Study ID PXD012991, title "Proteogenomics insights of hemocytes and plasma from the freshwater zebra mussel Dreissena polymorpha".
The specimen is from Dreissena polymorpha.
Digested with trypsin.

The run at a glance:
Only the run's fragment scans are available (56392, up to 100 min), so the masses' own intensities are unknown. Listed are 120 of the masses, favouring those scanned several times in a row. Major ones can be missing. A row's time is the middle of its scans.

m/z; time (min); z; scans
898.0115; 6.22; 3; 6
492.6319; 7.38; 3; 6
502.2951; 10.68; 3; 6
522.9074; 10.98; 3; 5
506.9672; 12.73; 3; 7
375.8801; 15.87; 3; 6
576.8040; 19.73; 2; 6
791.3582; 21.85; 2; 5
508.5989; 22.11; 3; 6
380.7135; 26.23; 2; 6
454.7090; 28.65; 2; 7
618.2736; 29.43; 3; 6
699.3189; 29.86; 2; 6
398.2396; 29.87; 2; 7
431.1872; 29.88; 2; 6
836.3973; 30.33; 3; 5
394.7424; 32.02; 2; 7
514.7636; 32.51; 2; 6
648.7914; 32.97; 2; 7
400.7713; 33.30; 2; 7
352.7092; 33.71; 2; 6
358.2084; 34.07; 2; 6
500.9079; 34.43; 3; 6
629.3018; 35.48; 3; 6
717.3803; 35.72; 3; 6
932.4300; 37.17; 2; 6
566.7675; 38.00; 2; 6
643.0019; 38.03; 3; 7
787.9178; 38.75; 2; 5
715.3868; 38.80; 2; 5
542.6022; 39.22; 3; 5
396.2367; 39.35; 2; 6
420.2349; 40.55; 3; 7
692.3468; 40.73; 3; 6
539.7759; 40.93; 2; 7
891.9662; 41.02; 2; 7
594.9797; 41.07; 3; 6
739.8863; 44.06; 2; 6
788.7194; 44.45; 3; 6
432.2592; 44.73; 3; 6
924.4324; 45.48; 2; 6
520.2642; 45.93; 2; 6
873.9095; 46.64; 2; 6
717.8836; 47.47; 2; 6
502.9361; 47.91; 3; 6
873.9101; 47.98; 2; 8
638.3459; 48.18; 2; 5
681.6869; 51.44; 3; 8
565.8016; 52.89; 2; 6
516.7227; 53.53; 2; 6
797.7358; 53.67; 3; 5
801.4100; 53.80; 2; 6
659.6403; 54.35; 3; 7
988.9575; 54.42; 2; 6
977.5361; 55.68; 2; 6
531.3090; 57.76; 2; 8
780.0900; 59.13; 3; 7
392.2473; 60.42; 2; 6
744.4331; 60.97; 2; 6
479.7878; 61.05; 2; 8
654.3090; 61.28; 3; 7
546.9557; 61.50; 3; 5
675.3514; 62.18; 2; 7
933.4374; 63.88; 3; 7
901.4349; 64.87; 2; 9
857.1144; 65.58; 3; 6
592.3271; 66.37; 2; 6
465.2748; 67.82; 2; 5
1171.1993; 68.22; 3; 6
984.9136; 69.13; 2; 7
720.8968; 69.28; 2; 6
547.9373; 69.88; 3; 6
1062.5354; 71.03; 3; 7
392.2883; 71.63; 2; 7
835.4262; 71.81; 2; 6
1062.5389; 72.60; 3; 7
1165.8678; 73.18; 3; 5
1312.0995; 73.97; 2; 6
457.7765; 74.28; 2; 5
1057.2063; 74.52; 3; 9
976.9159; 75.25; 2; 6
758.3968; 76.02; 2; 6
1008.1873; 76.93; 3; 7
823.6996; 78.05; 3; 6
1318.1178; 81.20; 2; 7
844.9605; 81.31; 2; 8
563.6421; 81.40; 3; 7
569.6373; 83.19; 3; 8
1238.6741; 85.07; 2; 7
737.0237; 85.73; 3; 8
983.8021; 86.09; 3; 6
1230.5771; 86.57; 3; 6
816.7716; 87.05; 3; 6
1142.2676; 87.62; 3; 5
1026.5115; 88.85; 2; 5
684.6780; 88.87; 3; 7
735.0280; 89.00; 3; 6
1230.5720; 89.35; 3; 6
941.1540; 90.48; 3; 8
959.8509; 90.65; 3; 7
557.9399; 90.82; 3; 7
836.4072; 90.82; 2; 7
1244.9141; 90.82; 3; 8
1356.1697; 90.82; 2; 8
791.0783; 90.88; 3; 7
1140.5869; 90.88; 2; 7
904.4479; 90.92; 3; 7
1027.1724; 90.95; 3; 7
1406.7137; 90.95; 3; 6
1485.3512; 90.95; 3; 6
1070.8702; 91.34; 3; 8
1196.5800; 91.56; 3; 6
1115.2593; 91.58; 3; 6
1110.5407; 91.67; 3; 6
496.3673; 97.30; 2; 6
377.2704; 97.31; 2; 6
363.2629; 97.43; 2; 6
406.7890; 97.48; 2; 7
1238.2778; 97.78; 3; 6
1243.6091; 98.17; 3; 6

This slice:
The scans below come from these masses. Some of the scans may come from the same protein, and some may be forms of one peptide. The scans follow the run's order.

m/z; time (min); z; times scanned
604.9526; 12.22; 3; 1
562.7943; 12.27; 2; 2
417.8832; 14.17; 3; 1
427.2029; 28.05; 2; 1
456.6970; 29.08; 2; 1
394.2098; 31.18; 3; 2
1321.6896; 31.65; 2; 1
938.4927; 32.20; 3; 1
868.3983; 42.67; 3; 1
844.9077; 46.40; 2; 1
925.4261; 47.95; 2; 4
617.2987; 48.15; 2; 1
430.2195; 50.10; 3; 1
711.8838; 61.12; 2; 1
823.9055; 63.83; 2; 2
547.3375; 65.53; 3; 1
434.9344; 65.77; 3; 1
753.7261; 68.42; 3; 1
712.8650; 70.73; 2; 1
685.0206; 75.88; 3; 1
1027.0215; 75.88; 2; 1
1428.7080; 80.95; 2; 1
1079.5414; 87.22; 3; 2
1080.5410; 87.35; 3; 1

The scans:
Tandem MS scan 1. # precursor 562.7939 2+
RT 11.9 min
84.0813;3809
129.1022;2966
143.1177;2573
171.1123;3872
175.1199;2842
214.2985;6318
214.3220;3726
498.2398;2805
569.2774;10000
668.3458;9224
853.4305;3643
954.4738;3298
Assignment: VATGQVAGHER
Confidence in the match: confident, 99%
Source protein: Echinoderm microtubule-associated protein-like 2 (DPMN_101980, A0A9D4LKE9)
Ion assignments:
* 143.1177 = a2
* 171.1123 = b2
* 175.1199 = y1
* 498.2398 = y4
* 569.2774 = y5
* 668.3458 = y6
* 853.4305 = y8
* 954.4738 = y9

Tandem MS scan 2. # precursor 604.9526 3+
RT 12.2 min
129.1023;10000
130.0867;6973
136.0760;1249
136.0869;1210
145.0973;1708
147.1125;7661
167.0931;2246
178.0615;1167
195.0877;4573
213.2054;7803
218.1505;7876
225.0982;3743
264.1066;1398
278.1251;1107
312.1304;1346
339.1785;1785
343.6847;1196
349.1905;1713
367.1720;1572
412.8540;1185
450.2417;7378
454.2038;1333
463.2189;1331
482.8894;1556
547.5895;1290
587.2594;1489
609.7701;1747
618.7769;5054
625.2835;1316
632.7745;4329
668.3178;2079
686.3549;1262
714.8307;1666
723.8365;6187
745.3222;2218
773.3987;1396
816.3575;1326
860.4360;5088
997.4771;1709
Assignment: ATGHSYQAHSSHVTMAK
Confidence in the match: confident, 99%
Source protein: Echinoderm microtubule-associated protein-like 2 (DPMN_101980, A0A9D4LKE9)
Ion assignments:
* 129.1023 = y1-H2O
* 130.0867 = y1-NH3
* 136.0760 = imm Y
* 145.0973 = a2
* 147.1125 = y1
* 167.0931 = int GH-CO
* 195.0877 = int GH
* 218.1505 = y2
* 225.0982 = int HS
* 312.1304 = int HSS
* 339.1785 = a4
* 343.6847 = y6^2
* 349.1905 = y3
* 367.1720 = b4
* 450.2417 = y4
* 454.2038 = b5
* 547.5895 = y15^3
* 632.7745 = b12^2
* 686.3549 = y6
* 714.8307 = y13-H2O^2
* 723.8365 = y13^2
* 745.3222 = b7
* 773.3987 = y7
* 816.3575 = b8
* 860.4360 = y8
* 997.4771 = y9

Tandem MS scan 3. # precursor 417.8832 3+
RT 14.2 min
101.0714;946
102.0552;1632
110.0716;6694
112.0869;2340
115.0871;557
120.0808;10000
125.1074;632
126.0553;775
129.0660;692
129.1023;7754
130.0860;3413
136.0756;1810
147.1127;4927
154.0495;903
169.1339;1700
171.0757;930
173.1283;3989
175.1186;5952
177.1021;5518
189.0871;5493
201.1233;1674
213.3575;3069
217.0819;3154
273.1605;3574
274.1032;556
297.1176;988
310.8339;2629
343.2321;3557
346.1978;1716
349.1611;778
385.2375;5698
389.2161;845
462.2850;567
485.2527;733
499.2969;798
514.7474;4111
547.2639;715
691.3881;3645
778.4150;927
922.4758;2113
Assignment: LSEGSSPNHPVK
Confidence in the match: confident, 99%
Source protein: 6-phosphogluconate dehydrogenase NADP-binding domain-containing protein (DPMN_111178, A0A9D4KED9)
Ion assignments:
* 102.0552 = imm E
* 110.0716 = imm H
* 129.1023 = y1-H2O
* 130.0860 = y1-NH3
* 147.1127 = y1
* 173.1283 = a2
* 201.1233 = b2
* 274.1032 = int SEG
* 343.2321 = y3
* 346.1978 = y6^2
* 349.1611 = int PNH
* 462.2850 = y4-H2O
* 691.3881 = y6
* 778.4150 = y7
* 922.4758 = y9

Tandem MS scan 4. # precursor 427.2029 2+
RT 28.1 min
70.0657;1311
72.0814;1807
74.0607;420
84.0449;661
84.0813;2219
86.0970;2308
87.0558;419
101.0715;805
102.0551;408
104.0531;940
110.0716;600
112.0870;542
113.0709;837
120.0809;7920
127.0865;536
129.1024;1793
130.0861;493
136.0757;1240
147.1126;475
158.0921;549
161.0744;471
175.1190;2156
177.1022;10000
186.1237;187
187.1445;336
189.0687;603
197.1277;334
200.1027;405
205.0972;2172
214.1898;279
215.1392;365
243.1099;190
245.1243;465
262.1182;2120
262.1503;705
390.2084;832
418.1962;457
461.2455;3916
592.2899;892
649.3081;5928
Assignment: GFGMAQSR
Confidence in the match: confident, 99%
Source protein: Phosphatidylinositol-glycan-specific phospholipase D (DPMN_177083, A0A9D4E841)
Ion assignments:
* 84.0449 = imm Q-NH3
* 101.0715 = imm Q
* 104.0531 = imm M
* 112.0870 = imm R-NH3
* 120.0809 = imm F
* 158.0921 = y1-NH3
* 161.0744 = int GM-CO
* 175.1190 = y1
* 177.1022 = a2
* 189.0687 = int GM
* 200.1027 = int AQ
* 205.0972 = b2
* 245.1243 = y2-NH3
* 262.1182 = b3
* 262.1503 = y2
* 390.2084 = y3
* 418.1962 = parent-H2O^2
* 461.2455 = y4
* 592.2899 = y5
* 649.3081 = y6

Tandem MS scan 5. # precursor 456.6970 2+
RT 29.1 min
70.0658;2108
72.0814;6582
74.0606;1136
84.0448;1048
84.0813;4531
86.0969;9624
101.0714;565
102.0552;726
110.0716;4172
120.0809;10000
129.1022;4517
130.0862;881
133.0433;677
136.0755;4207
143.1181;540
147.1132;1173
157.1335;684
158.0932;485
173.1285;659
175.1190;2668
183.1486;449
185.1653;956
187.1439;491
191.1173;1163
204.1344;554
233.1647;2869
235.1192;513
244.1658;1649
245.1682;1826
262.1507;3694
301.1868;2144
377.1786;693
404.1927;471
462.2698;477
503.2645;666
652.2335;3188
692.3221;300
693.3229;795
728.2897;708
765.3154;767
Assignment: FLC[Carbamidomethyl]DDSR
Confidence in the match: confident, 99%
Source protein: Echinoderm microtubule-associated protein-like 2 (DPMN_101980, A0A9D4LKE9)
Ion assignments:
* 86.0969 = imm L/I
* 120.0809 = imm F
* 133.0433 = imm C(cam)
* 158.0932 = y1-NH3
* 175.1190 = y1
* 233.1647 = a2
* 262.1507 = y2
* 377.1786 = y3
* 652.2335 = y5
* 765.3154 = y6

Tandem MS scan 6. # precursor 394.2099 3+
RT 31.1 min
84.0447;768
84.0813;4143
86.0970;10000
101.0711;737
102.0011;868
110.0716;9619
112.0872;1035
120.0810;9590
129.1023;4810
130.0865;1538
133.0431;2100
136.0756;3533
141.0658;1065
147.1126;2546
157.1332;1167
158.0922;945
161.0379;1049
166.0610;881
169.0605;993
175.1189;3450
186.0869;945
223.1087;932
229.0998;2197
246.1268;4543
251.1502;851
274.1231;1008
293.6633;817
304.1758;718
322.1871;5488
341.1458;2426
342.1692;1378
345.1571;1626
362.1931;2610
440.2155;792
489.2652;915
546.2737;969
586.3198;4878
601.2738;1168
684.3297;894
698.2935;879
Assignment: C[Carbamidomethyl]LAIHPDQVK
Confidence in the match: confident, 99%
Source protein: Echinoderm microtubule-associated protein-like 2 (DPMN_101980, A0A9D4LKE9)
Ion assignments:
* 84.0447 = imm Q-NH3
* 84.0813 = imm K-NH3
* 86.0970 = imm L/I
* 101.0711 = imm Q
* 110.0716 = imm H
* 129.1023 = y1-H2O
* 130.0865 = y1-NH3
* 133.0431 = a1
* 147.1126 = y1
* 246.1268 = a2
* 251.1502 = int IH
* 274.1231 = b2
* 293.6633 = y5^2
* 322.1871 = int AIH
* 341.1458 = int PDQ
* 345.1571 = b3
* 362.1931 = y6^2
* 440.2155 = int PDQV
* 489.2652 = y4
* 586.3198 = y5

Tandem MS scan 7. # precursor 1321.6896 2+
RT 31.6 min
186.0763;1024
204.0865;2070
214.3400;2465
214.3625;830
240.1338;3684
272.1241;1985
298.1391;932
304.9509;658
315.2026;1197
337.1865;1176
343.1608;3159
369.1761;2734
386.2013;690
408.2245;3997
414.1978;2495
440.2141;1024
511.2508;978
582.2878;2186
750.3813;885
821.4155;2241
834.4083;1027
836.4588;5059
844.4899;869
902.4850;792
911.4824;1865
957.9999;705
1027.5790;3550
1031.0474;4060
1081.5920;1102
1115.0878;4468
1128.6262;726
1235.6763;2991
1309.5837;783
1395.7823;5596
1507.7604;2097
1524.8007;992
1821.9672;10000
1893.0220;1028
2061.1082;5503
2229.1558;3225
Assignment: AEAAAPAPAAPAEEPVATPTKEEKPAK
Confidence in the match: probable, 90%
Source protein: Uncharacterized protein (DPMN_145072, A0A9D4J0V8)
Ion assignments:
* 240.1338 = int AAP
* 272.1241 = b3
* 298.1391 = int PAE
* 315.2026 = y3
* 337.1865 = int APAP
* 343.1608 = b4
* 369.1761 = int APAE
* 386.2013 = a5
* 408.2245 = int PAPAA
* 414.1978 = b5
* 511.2508 = b6
* 582.2878 = b7
* 750.3813 = b9
* 821.4155 = b10
* 902.4850 = y17-H2O^2
* 911.4824 = y17^2
* 1027.5790 = y9
* 1031.0474 = y20^2
* 1115.0878 = y22^2
* 1128.6262 = y10
* 1395.7823 = y13
* 1821.9672 = y17

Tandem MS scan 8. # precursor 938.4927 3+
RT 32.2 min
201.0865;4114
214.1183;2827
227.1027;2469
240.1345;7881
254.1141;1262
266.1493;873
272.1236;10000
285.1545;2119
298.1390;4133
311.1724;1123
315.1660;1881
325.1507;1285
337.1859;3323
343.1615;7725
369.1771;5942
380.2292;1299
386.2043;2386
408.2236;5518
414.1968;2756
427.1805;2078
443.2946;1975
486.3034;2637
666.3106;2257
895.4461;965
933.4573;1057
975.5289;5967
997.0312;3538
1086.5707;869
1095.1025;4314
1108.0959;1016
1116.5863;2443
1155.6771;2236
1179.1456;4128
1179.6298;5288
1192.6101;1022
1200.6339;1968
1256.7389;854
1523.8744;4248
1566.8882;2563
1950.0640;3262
Assignment: unknown

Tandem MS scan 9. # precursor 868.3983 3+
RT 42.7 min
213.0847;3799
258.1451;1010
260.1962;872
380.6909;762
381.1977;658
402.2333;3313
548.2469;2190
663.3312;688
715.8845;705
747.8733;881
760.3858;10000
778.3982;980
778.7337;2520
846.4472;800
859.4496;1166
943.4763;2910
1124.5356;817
Assignment: unknown

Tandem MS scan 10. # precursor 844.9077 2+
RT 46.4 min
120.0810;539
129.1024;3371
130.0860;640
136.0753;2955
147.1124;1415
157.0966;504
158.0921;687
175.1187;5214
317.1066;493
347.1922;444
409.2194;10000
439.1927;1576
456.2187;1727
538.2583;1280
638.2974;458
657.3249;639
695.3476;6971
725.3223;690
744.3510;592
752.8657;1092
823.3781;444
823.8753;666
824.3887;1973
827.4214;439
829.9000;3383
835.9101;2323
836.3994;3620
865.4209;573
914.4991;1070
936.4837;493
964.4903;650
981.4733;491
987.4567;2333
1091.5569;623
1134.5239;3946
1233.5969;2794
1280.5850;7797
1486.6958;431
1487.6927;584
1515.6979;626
Assignment: SPDRVFYVSNDYAR
Confidence in the match: confident, 99%
Source protein: Phosphatidylinositol-glycan-specific phospholipase D (DPMN_177083, A0A9D4E841)
Ion assignments:
* 120.0810 = imm F
* 136.0753 = imm Y
* 157.0966 = a2
* 158.0921 = y1-NH3
* 175.1187 = y1
* 409.2194 = y3
* 439.1927 = b4-NH3
* 456.2187 = b4
* 538.2583 = b5-NH3
* 638.2974 = y5
* 695.3476 = y11^2
* 725.3223 = y6
* 744.3510 = y12-NH3^2
* 752.8657 = y12^2
* 824.3887 = y7
* 835.9101 = parent-H2O^2
* 836.3994 = parent-NH3^2
* 865.4209 = b7
* 964.4903 = b8
* 987.4567 = y8
* 1134.5239 = y9
* 1233.5969 = y10
* 1280.5850 = b11
* 1486.6958 = y12-H2O
* 1487.6927 = y12-NH3

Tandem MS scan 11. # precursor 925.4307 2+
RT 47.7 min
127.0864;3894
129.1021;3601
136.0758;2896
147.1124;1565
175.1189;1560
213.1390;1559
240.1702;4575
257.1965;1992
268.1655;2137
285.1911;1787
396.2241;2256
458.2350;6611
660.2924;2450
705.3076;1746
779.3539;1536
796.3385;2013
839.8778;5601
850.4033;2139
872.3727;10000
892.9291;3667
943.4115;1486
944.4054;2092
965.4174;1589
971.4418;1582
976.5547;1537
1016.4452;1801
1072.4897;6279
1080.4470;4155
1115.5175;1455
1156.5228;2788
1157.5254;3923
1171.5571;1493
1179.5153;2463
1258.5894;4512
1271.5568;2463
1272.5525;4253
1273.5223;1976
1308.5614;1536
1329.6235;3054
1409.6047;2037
Assignment: AVPTAHDGGVFSIC[Carbamidomethyl]C[Carbamidomethyl]TR selected as M+2
Confidence in the match: probable, 85%
Source protein: Echinoderm microtubule-associated protein-like 2 (DPMN_101980, A0A9D4LKE9)
Ion assignments:
* 175.1189 = y1
* 240.1702 = a3
* 268.1655 = b3
* 796.3385 = y6
* 943.4115 = y7
* 1156.5228 = y10
* 1157.5254 = y10 isotope
* 1271.5568 = y11
* 1272.5525 = y11 isotope

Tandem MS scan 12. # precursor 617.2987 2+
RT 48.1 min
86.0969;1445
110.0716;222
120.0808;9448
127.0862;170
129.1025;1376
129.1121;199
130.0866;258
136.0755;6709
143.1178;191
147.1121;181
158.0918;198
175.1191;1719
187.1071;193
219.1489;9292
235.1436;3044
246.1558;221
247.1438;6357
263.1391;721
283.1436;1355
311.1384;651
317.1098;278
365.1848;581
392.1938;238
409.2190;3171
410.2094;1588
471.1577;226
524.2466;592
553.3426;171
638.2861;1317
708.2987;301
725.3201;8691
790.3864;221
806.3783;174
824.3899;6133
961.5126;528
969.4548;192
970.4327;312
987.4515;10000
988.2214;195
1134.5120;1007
Relative to scan 10, this peptide measures about 455.22 Da lighter. Shared peaks include scan 10's y1, y3, y5, y6, y7, y8 and y9. Moved by the same mass: that scan's b7 to 410.2094 (b3 here).
Assignment: VFYVSNDYAR
Confidence in the match: confident, 99%
Source protein: Phosphatidylinositol-glycan-specific phospholipase D (DPMN_177083, A0A9D4E841)
Ion assignments:
* 120.0808 = imm F
* 129.1121 = imm R
* 136.0755 = imm Y
* 158.0918 = y1-NH3
* 175.1191 = y1
* 187.1071 = int VS
* 219.1489 = a2
* 235.1436 = int YV-CO
* 246.1558 = y2
* 247.1438 = b2
* 263.1391 = int YV
* 311.1384 = y5-NH3^2
* 317.1098 = int SND
* 392.1938 = b3-H2O
* 409.2190 = y3
* 410.2094 = b3
* 524.2466 = y4
* 638.2861 = y5
* 708.2987 = y6-NH3
* 725.3201 = y6
* 806.3783 = y7-H2O
* 824.3899 = y7
* 970.4327 = b8-H2O
* 987.4515 = y8
* 1134.5120 = y9

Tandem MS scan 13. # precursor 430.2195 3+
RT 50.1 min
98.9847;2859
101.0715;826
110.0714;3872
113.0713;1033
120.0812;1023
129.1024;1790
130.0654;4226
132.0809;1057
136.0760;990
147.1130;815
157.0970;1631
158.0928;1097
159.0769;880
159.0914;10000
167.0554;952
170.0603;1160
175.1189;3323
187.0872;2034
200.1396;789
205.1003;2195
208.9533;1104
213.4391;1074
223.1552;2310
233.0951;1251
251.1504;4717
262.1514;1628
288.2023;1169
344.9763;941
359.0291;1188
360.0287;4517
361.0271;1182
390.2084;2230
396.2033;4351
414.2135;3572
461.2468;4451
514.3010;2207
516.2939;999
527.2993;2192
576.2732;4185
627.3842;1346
Assignment: HLYLWDAQSR
Confidence in the match: confident, 99%
Source protein: Echinoderm microtubule-associated protein-like 2 (DPMN_101980, A0A9D4LKE9)
Ion assignments:
* 101.0715 = imm Q
* 110.0714 = imm H
* 136.0760 = imm Y
* 158.0928 = y1-NH3
* 159.0914 = imm W
* 175.1189 = y1
* 223.1552 = a2
* 251.1504 = b2
* 262.1514 = y2
* 390.2084 = y3
* 396.2033 = b3-H2O
* 414.2135 = b3
* 461.2468 = y4
* 527.2993 = b4
* 576.2732 = y5

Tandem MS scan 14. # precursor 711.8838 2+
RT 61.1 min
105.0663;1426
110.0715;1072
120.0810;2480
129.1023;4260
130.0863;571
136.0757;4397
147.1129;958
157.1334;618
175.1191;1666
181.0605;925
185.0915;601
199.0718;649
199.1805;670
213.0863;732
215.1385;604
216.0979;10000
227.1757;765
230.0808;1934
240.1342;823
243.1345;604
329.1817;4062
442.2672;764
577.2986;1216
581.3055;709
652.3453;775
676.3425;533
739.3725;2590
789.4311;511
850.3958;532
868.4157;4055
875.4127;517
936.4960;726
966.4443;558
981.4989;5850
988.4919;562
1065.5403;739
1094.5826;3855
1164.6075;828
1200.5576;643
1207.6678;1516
Assignment: SQIILESASFTAR
Confidence in the match: confident, 99%
Source protein: Echinoderm microtubule-associated protein-like 2 (DPMN_101980, A0A9D4LKE9)
Ion assignments:
* 120.0810 = imm F
* 175.1191 = y1
* 199.0718 = b2-NH3
* 199.1805 = int II-CO
* 215.1385 = int LE-CO
* 216.0979 = b2
* 227.1757 = int II
* 243.1345 = int LE
* 329.1817 = b3
* 442.2672 = b4
* 581.3055 = y5
* 652.3453 = y6
* 739.3725 = y7
* 868.4157 = y8
* 981.4989 = y9
* 1094.5826 = y10
* 1207.6678 = y11

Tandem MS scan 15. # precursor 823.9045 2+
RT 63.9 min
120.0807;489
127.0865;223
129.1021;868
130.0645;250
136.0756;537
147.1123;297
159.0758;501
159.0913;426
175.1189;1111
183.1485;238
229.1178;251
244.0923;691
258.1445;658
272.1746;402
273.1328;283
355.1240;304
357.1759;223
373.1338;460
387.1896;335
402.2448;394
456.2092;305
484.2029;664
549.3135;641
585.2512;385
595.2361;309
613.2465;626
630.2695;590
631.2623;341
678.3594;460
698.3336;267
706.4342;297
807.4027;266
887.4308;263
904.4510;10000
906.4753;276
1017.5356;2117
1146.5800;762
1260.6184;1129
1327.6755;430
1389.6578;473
Assignment: TGVENEIPEEFGAVR
Confidence in the match: confident, 99%
Source protein: Echinoderm microtubule-associated protein-like 2 (DPMN_101980, A0A9D4LKE9)
Ion assignments:
* 120.0807 = imm F
* 159.0758 = b2
* 175.1189 = y1
* 229.1178 = int VE
* 244.0923 = int EN
* 258.1445 = b3
* 355.1240 = int ENE-H2O
* 357.1759 = int NEI
* 373.1338 = int ENE
* 387.1896 = b4
* 402.2448 = y4
* 484.2029 = b5-NH3
* 549.3135 = y5
* 613.2465 = b6-NH3
* 630.2695 = b6
* 678.3594 = y6
* 807.4027 = y7
* 887.4308 = y8-NH3
* 904.4510 = y8
* 1017.5356 = y9
* 1146.5800 = y10
* 1260.6184 = y11
* 1389.6578 = y12

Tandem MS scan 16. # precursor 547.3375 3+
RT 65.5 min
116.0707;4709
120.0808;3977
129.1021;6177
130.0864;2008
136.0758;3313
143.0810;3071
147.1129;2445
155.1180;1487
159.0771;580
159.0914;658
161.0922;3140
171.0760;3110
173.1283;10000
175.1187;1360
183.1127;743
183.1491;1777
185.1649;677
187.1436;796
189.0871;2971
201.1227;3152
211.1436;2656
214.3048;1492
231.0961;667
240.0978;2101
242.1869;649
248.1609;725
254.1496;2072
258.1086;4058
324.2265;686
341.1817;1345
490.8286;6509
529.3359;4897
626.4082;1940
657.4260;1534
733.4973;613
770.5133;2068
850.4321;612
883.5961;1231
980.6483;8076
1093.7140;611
Assignment: STSIGTLPLLKPALTK
Confidence in the match: confident, 99%
Source protein: Echinoderm microtubule-associated protein-like 2 (DPMN_101980, A0A9D4LKE9)
Ion assignments:
* 116.0707 = y2-NH3^2
* 129.1021 = y1-H2O
* 130.0864 = y1-NH3
* 147.1129 = y1
* 159.0771 = int GT
* 161.0922 = a2
* 171.0760 = b2-H2O
* 173.1283 = int SI-CO
* 183.1127 = int SI-H2O
* 183.1491 = int LP-CO
* 189.0871 = b2
* 201.1227 = int SI
* 211.1436 = int LP
* 242.1869 = int LK
* 248.1609 = y2
* 258.1086 = b3-H2O
* 324.2265 = int LPL
* 490.8286 = y9^2
* 529.3359 = y5
* 626.4082 = y12^2
* 657.4260 = y6
* 770.5133 = y7
* 883.5961 = y8
* 980.6483 = y9

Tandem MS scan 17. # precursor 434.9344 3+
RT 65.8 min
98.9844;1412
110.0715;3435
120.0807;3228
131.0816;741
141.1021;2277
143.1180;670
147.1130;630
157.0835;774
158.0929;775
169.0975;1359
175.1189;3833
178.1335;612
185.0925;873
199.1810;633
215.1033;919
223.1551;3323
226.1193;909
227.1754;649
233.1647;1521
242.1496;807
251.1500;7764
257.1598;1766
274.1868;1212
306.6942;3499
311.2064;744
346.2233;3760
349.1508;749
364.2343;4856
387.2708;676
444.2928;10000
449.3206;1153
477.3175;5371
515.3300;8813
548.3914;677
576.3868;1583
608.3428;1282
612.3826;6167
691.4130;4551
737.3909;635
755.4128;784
Assignment: HLLLVDPAGIVR
Confidence in the match: confident, 99%
Source protein: SHC-transforming protein 1 (DPMN_115168, A0A9D4QTI0)
Ion assignments:
* 110.0715 = imm H
* 141.1021 = int PA-CO
* 158.0929 = y1-NH3
* 169.0975 = int PA
* 175.1189 = y1
* 199.1810 = int LL-CO
* 215.1033 = int VD
* 223.1551 = a2
* 226.1193 = int PAG
* 227.1754 = int LL
* 242.1496 = int AGI
* 251.1500 = b2
* 257.1598 = y2-NH3
* 274.1868 = y2
* 306.6942 = y6^2
* 346.2233 = b3-H2O
* 364.2343 = b3
* 387.2708 = y3
* 444.2928 = y4
* 449.3206 = a4
* 477.3175 = b4
* 515.3300 = y5
* 548.3914 = a5
* 576.3868 = b5
* 612.3826 = y6
* 691.4130 = b6

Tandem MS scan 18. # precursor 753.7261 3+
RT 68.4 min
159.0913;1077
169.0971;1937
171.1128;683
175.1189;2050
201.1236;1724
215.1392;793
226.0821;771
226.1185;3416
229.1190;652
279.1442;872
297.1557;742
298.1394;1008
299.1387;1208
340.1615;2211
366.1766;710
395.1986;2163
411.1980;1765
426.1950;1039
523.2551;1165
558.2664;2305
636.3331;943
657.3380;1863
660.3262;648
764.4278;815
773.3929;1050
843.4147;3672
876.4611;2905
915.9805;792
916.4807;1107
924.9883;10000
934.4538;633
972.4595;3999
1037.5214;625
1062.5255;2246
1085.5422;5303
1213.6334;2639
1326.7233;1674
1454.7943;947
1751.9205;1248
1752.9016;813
Assignment: APQNPPAEQLKLEWVYGYR
Confidence in the match: confident, 99%
Source protein: Echinoderm microtubule-associated protein-like 2 (DPMN_101980, A0A9D4LKE9)
Ion assignments:
* 159.0913 = imm W
* 169.0971 = b2
* 175.1189 = y1
* 226.1185 = int PQ
* 279.1442 = b3-H2O
* 297.1557 = b3
* 298.1394 = int PAE
* 340.1615 = int PQN
* 395.1986 = y3
* 411.1980 = b4
* 426.1950 = int PAEQ
* 523.2551 = int PPAEQ
* 558.2664 = y4
* 636.3331 = int PPAEQL
* 657.3380 = y5
* 843.4147 = y6
* 876.4611 = y14^2
* 915.9805 = y15-H2O^2
* 916.4807 = y15-NH3^2
* 924.9883 = y15^2
* 972.4595 = y7
* 1037.5214 = y17-NH3^2
* 1085.5422 = y8
* 1213.6334 = y9
* 1326.7233 = y10
* 1454.7943 = y11
* 1751.9205 = y14

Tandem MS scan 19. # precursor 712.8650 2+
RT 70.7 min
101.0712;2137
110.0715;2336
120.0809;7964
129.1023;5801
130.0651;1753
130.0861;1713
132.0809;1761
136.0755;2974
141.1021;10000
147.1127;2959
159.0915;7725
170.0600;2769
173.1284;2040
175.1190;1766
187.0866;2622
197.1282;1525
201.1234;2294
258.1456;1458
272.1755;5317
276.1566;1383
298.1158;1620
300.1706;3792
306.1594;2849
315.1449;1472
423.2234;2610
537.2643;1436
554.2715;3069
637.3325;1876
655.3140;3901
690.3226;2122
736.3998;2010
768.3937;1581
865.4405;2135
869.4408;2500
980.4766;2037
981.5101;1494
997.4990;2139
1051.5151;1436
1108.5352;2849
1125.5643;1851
Assignment: IWQQTITMFEK
Confidence in the match: confident, 99%
Source protein: Phosphatidylinositol-glycan-specific phospholipase D (DPMN_177083, A0A9D4E841)
Ion assignments:
* 101.0712 = imm Q
* 120.0809 = imm F
* 129.1023 = y1-H2O
* 130.0861 = y1-NH3
* 147.1127 = y1
* 159.0915 = imm W
* 258.1456 = y2-H2O
* 272.1755 = a2
* 276.1566 = y2
* 300.1706 = b2
* 315.1449 = int WQ
* 423.2234 = y3
* 554.2715 = y4
* 655.3140 = y5
* 768.3937 = y6
* 869.4408 = y7
* 980.4766 = y8-NH3
* 997.4990 = y8
* 1108.5352 = y9-NH3
* 1125.5643 = y9

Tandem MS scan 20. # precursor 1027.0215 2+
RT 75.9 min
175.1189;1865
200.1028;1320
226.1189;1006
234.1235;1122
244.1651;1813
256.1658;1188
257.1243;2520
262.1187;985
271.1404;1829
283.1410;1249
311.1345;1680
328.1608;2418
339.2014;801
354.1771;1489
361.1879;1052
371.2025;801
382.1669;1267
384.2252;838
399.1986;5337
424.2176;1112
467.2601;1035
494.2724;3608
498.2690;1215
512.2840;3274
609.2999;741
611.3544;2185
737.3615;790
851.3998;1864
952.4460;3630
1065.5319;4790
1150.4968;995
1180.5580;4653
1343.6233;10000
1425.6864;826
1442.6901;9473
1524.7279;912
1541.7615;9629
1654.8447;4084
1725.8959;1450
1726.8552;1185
Assignment: GAQAAIVVYDITNQDTFAR
Confidence in the match: confident, 99%
Source protein: small monomeric GTPase (DPMN_187821, A0A9D4DSA8)
Ion assignments:
* 175.1189 = y1
* 200.1028 = int AQ
* 256.1658 = int AAI
* 257.1243 = b3
* 271.1404 = int AQA
* 311.1345 = b4-NH3
* 328.1608 = b4
* 371.2025 = a5
* 384.2252 = int QAAI
* 399.1986 = b5
* 494.2724 = y4
* 512.2840 = b6
* 609.2999 = y5
* 611.3544 = b7
* 737.3615 = y6
* 851.3998 = y7
* 952.4460 = y8
* 1065.5319 = y9
* 1180.5580 = y10
* 1343.6233 = y11
* 1442.6901 = y12
* 1524.7279 = y13-NH3
* 1541.7615 = y13
* 1654.8447 = y14
* 1725.8959 = y15

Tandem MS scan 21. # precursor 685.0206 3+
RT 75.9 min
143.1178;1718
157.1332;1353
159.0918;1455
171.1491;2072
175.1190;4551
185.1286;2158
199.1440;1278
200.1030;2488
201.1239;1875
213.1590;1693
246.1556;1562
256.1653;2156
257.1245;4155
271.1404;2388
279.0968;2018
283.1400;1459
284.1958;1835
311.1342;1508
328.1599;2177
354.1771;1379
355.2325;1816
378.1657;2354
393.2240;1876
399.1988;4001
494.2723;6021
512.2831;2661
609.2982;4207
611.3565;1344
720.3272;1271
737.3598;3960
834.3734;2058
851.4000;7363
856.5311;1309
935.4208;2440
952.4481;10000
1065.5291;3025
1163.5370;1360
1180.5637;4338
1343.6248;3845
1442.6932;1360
Same neutral mass as scan 20, in a different charge state and at about the same time. Shared peaks include that scan's y5, y6, y7, y8, y9, y10, y11 and y12.
Assignment: GAQAAIVVYDITNQDTFAR
Confidence in the match: probable, 90%
Source protein: small monomeric GTPase (DPMN_187821, A0A9D4DSA8)
Ion assignments:
* 157.1332 = int AI-CO
* 171.1491 = int VV-CO
* 175.1190 = y1
* 185.1286 = int AI
* 199.1440 = int VV
* 200.1030 = int AQ
* 213.1590 = int IV
* 246.1556 = y2
* 256.1653 = int AAI
* 257.1245 = b3
* 271.1404 = int AQA
* 279.0968 = int YD
* 284.1958 = int AIV
* 311.1342 = b4-NH3
* 328.1599 = b4
* 355.2325 = int AAIV
* 378.1657 = int VYD
* 393.2240 = y3
* 399.1988 = b5
* 494.2723 = y4
* 512.2831 = b6
* 609.2982 = y5
* 611.3565 = b7
* 720.3272 = y6-NH3
* 737.3598 = y6
* 834.3734 = y7-NH3
* 851.4000 = y7
* 935.4208 = y8-NH3
* 952.4481 = y8
* 1065.5291 = y9
* 1163.5370 = y10-NH3
* 1180.5637 = y10
* 1343.6248 = y11
* 1442.6932 = y12

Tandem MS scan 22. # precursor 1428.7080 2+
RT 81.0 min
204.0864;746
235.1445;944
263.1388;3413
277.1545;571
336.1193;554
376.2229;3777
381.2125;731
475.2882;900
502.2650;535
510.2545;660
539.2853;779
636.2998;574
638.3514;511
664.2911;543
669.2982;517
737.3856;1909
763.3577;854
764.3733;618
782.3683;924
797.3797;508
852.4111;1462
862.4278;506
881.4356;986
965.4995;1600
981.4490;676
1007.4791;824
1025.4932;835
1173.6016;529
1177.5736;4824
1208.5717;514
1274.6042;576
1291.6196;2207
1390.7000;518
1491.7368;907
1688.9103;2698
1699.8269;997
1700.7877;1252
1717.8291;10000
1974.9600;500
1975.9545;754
Assignment: VYIVYGDASGIPETVNPDLDNLESFK selected as M+1
Confidence in the match: confident, 99%
Source protein: Phosphatidylinositol-glycan-specific phospholipase D (DPMN_177083, A0A9D4E841)
Ion assignments:
* 235.1445 = a2
* 263.1388 = b2
* 277.1545 = y2-NH3
* 336.1193 = int YGD
* 376.2229 = b3
* 381.2125 = y3
* 475.2882 = b4
* 510.2545 = y4
* 539.2853 = int YIVY
* 638.3514 = b5
* 737.3856 = y6
* 852.4111 = y7
* 881.4356 = b8
* 965.4995 = y8
* 1007.4791 = b10-H2O
* 1025.4932 = b10
* 1177.5736 = y10
* 1274.6042 = y11-NH3
* 1291.6196 = y11
* 1390.7000 = y12
* 1491.7368 = y13
* 1699.8269 = y15-H2O
* 1700.7877 = y15-NH3
* 1717.8291 = y15
* 1974.9600 = y18
* 1975.9545 = y18 isotope

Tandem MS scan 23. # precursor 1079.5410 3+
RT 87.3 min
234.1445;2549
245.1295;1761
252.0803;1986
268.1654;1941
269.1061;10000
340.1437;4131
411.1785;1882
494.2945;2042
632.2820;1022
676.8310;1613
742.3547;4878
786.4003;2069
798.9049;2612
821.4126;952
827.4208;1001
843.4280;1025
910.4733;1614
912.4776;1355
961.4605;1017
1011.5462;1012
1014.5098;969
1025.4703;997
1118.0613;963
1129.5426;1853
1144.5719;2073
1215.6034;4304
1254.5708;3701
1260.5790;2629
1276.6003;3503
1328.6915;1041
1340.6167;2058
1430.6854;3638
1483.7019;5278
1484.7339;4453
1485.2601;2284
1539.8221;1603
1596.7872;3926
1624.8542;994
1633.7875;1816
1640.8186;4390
Assignment: MHAAYIRPGGVSQDLPLGLMDDIYEFISK
Confidence in the match: probable, 90%
Source protein: Complex I-49kD (DPMN_058193, A0A9D4C1B5)
Ion assignments:
* 234.1445 = y2
* 245.1295 = int LM
* 268.1654 = int PLG
* 269.1061 = b2
* 340.1437 = b3
* 411.1785 = b4
* 494.2945 = y4
* 742.3547 = b14^2
* 786.4003 = y6
* 798.9049 = b15^2
* 843.4280 = b7
* 1014.5098 = y8
* 1129.5426 = y9
* 1260.5790 = y10
* 1430.6854 = y12
* 1483.7019 = b14
* 1596.7872 = b15
* 1640.8186 = y14

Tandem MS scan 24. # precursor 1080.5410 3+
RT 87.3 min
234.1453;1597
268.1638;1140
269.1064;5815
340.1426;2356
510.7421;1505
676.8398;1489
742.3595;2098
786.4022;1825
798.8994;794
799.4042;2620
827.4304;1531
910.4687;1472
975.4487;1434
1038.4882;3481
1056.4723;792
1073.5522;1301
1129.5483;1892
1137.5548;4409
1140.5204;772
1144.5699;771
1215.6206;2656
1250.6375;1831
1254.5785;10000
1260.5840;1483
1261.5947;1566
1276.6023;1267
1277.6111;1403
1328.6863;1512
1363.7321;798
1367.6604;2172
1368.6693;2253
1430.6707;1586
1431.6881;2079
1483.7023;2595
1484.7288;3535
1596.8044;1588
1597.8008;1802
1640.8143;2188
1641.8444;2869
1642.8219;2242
Assignment: MHAAYIRPGGVSQDLPLGLMDDIYEFISK selected as M+3
Confidence in the match: probable, 90%
Source protein: Complex I-49kD (DPMN_058193, A0A9D4C1B5)
Ion assignments:
* 234.1453 = y2
* 268.1638 = int PLG
* 269.1064 = b2
* 340.1426 = b3
* 742.3595 = b14^2
* 786.4022 = y6
* 798.8994 = b15^2
* 799.4042 = b15^2 isotope
* 1073.5522 = parent-H2O^3
* 1129.5483 = y9
* 1260.5840 = y10
* 1261.5947 = y10 isotope
* 1368.6693 = b13
* 1430.6707 = y12
* 1483.7023 = b14
* 1596.8044 = b15
* 1597.8008 = b15 isotope
* 1640.8143 = y14

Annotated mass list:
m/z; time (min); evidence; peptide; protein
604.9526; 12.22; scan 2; ATGHSYQAHSSHVTMAK; Echinoderm microtubule-associated protein-like 2 (A0A9D4LKE9)
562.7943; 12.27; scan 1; VATGQVAGHER; Echinoderm microtubule-associated protein-like 2 (A0A9D4LKE9)
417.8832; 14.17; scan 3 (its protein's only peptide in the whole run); LSEGSSPNHPVK; 6-phosphogluconate dehydrogenase NADP-binding domain-containing protein (A0A9D4KED9) (rests on one peptide)
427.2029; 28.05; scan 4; GFGMAQSR; Phosphatidylinositol-glycan-specific phospholipase D (A0A9D4E841)
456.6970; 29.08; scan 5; FLC[Carbamidomethyl]DDSR; Echinoderm microtubule-associated protein-like 2 (A0A9D4LKE9)
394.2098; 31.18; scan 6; C[Carbamidomethyl]LAIHPDQVK; Echinoderm microtubule-associated protein-like 2 (A0A9D4LKE9)
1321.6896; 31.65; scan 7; AEAAAPAPAAPAEEPVATPTKEEKPAK; Uncharacterized protein (A0A9D4J0V8)
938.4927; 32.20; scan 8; unlabelled; -
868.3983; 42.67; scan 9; unlabelled; -
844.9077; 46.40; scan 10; SPDRVFYVSNDYAR; Phosphatidylinositol-glycan-specific phospholipase D (A0A9D4E841)
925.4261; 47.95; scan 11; AVPTAHDGGVFSIC[Carbamidomethyl]C[Carbamidomethyl]TR selected as M+2; Echinoderm microtubule-associated protein-like 2 (A0A9D4LKE9)
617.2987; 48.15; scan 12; VFYVSNDYAR; Phosphatidylinositol-glycan-specific phospholipase D (A0A9D4E841)
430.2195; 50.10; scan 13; HLYLWDAQSR; Echinoderm microtubule-associated protein-like 2 (A0A9D4LKE9)
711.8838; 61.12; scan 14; SQIILESASFTAR; Echinoderm microtubule-associated protein-like 2 (A0A9D4LKE9)
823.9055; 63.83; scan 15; TGVENEIPEEFGAVR; Echinoderm microtubule-associated protein-like 2 (A0A9D4LKE9)
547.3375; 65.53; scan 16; STSIGTLPLLKPALTK; Echinoderm microtubule-associated protein-like 2 (A0A9D4LKE9)
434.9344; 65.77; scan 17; HLLLVDPAGIVR; SHC-transforming protein 1 (A0A9D4QTI0)
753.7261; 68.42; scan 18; APQNPPAEQLKLEWVYGYR; Echinoderm microtubule-associated protein-like 2 (A0A9D4LKE9)
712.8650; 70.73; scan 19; IWQQTITMFEK; Phosphatidylinositol-glycan-specific phospholipase D (A0A9D4E841)
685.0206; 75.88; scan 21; GAQAAIVVYDITNQDTFAR; small monomeric GTPase (A0A9D4DSA8)
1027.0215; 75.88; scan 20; GAQAAIVVYDITNQDTFAR; small monomeric GTPase (A0A9D4DSA8)
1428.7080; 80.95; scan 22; VYIVYGDASGIPETVNPDLDNLESFK selected as M+1; Phosphatidylinositol-glycan-specific phospholipase D (A0A9D4E841)
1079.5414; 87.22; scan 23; MHAAYIRPGGVSQDLPLGLMDDIYEFISK; Complex I-49kD (A0A9D4C1B5)
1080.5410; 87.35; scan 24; MHAAYIRPGGVSQDLPLGLMDDIYEFISK selected as M+3; Complex I-49kD (A0A9D4C1B5)

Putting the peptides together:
- Scans 1, 2, 5, 6, 11, 13, 14, 15, 16 and 18: 10 peptides of Echinoderm microtubule-associated protein-like 2 (DPMN_101980, A0A9D4LKE9). These scans cover residues 105-117, 164-179, 220-238, 284-304, 462-478, 502-516, 575-584 and 784-807 of its 825 residues.
- Scans 4, 10, 12, 19 and 22: 5 peptides of Phosphatidylinositol-glycan-specific phospholipase D (DPMN_177083, A0A9D4E841). These scans cover residues 280-290, 395-408, 444-469 and 476-483 of its 550 residues.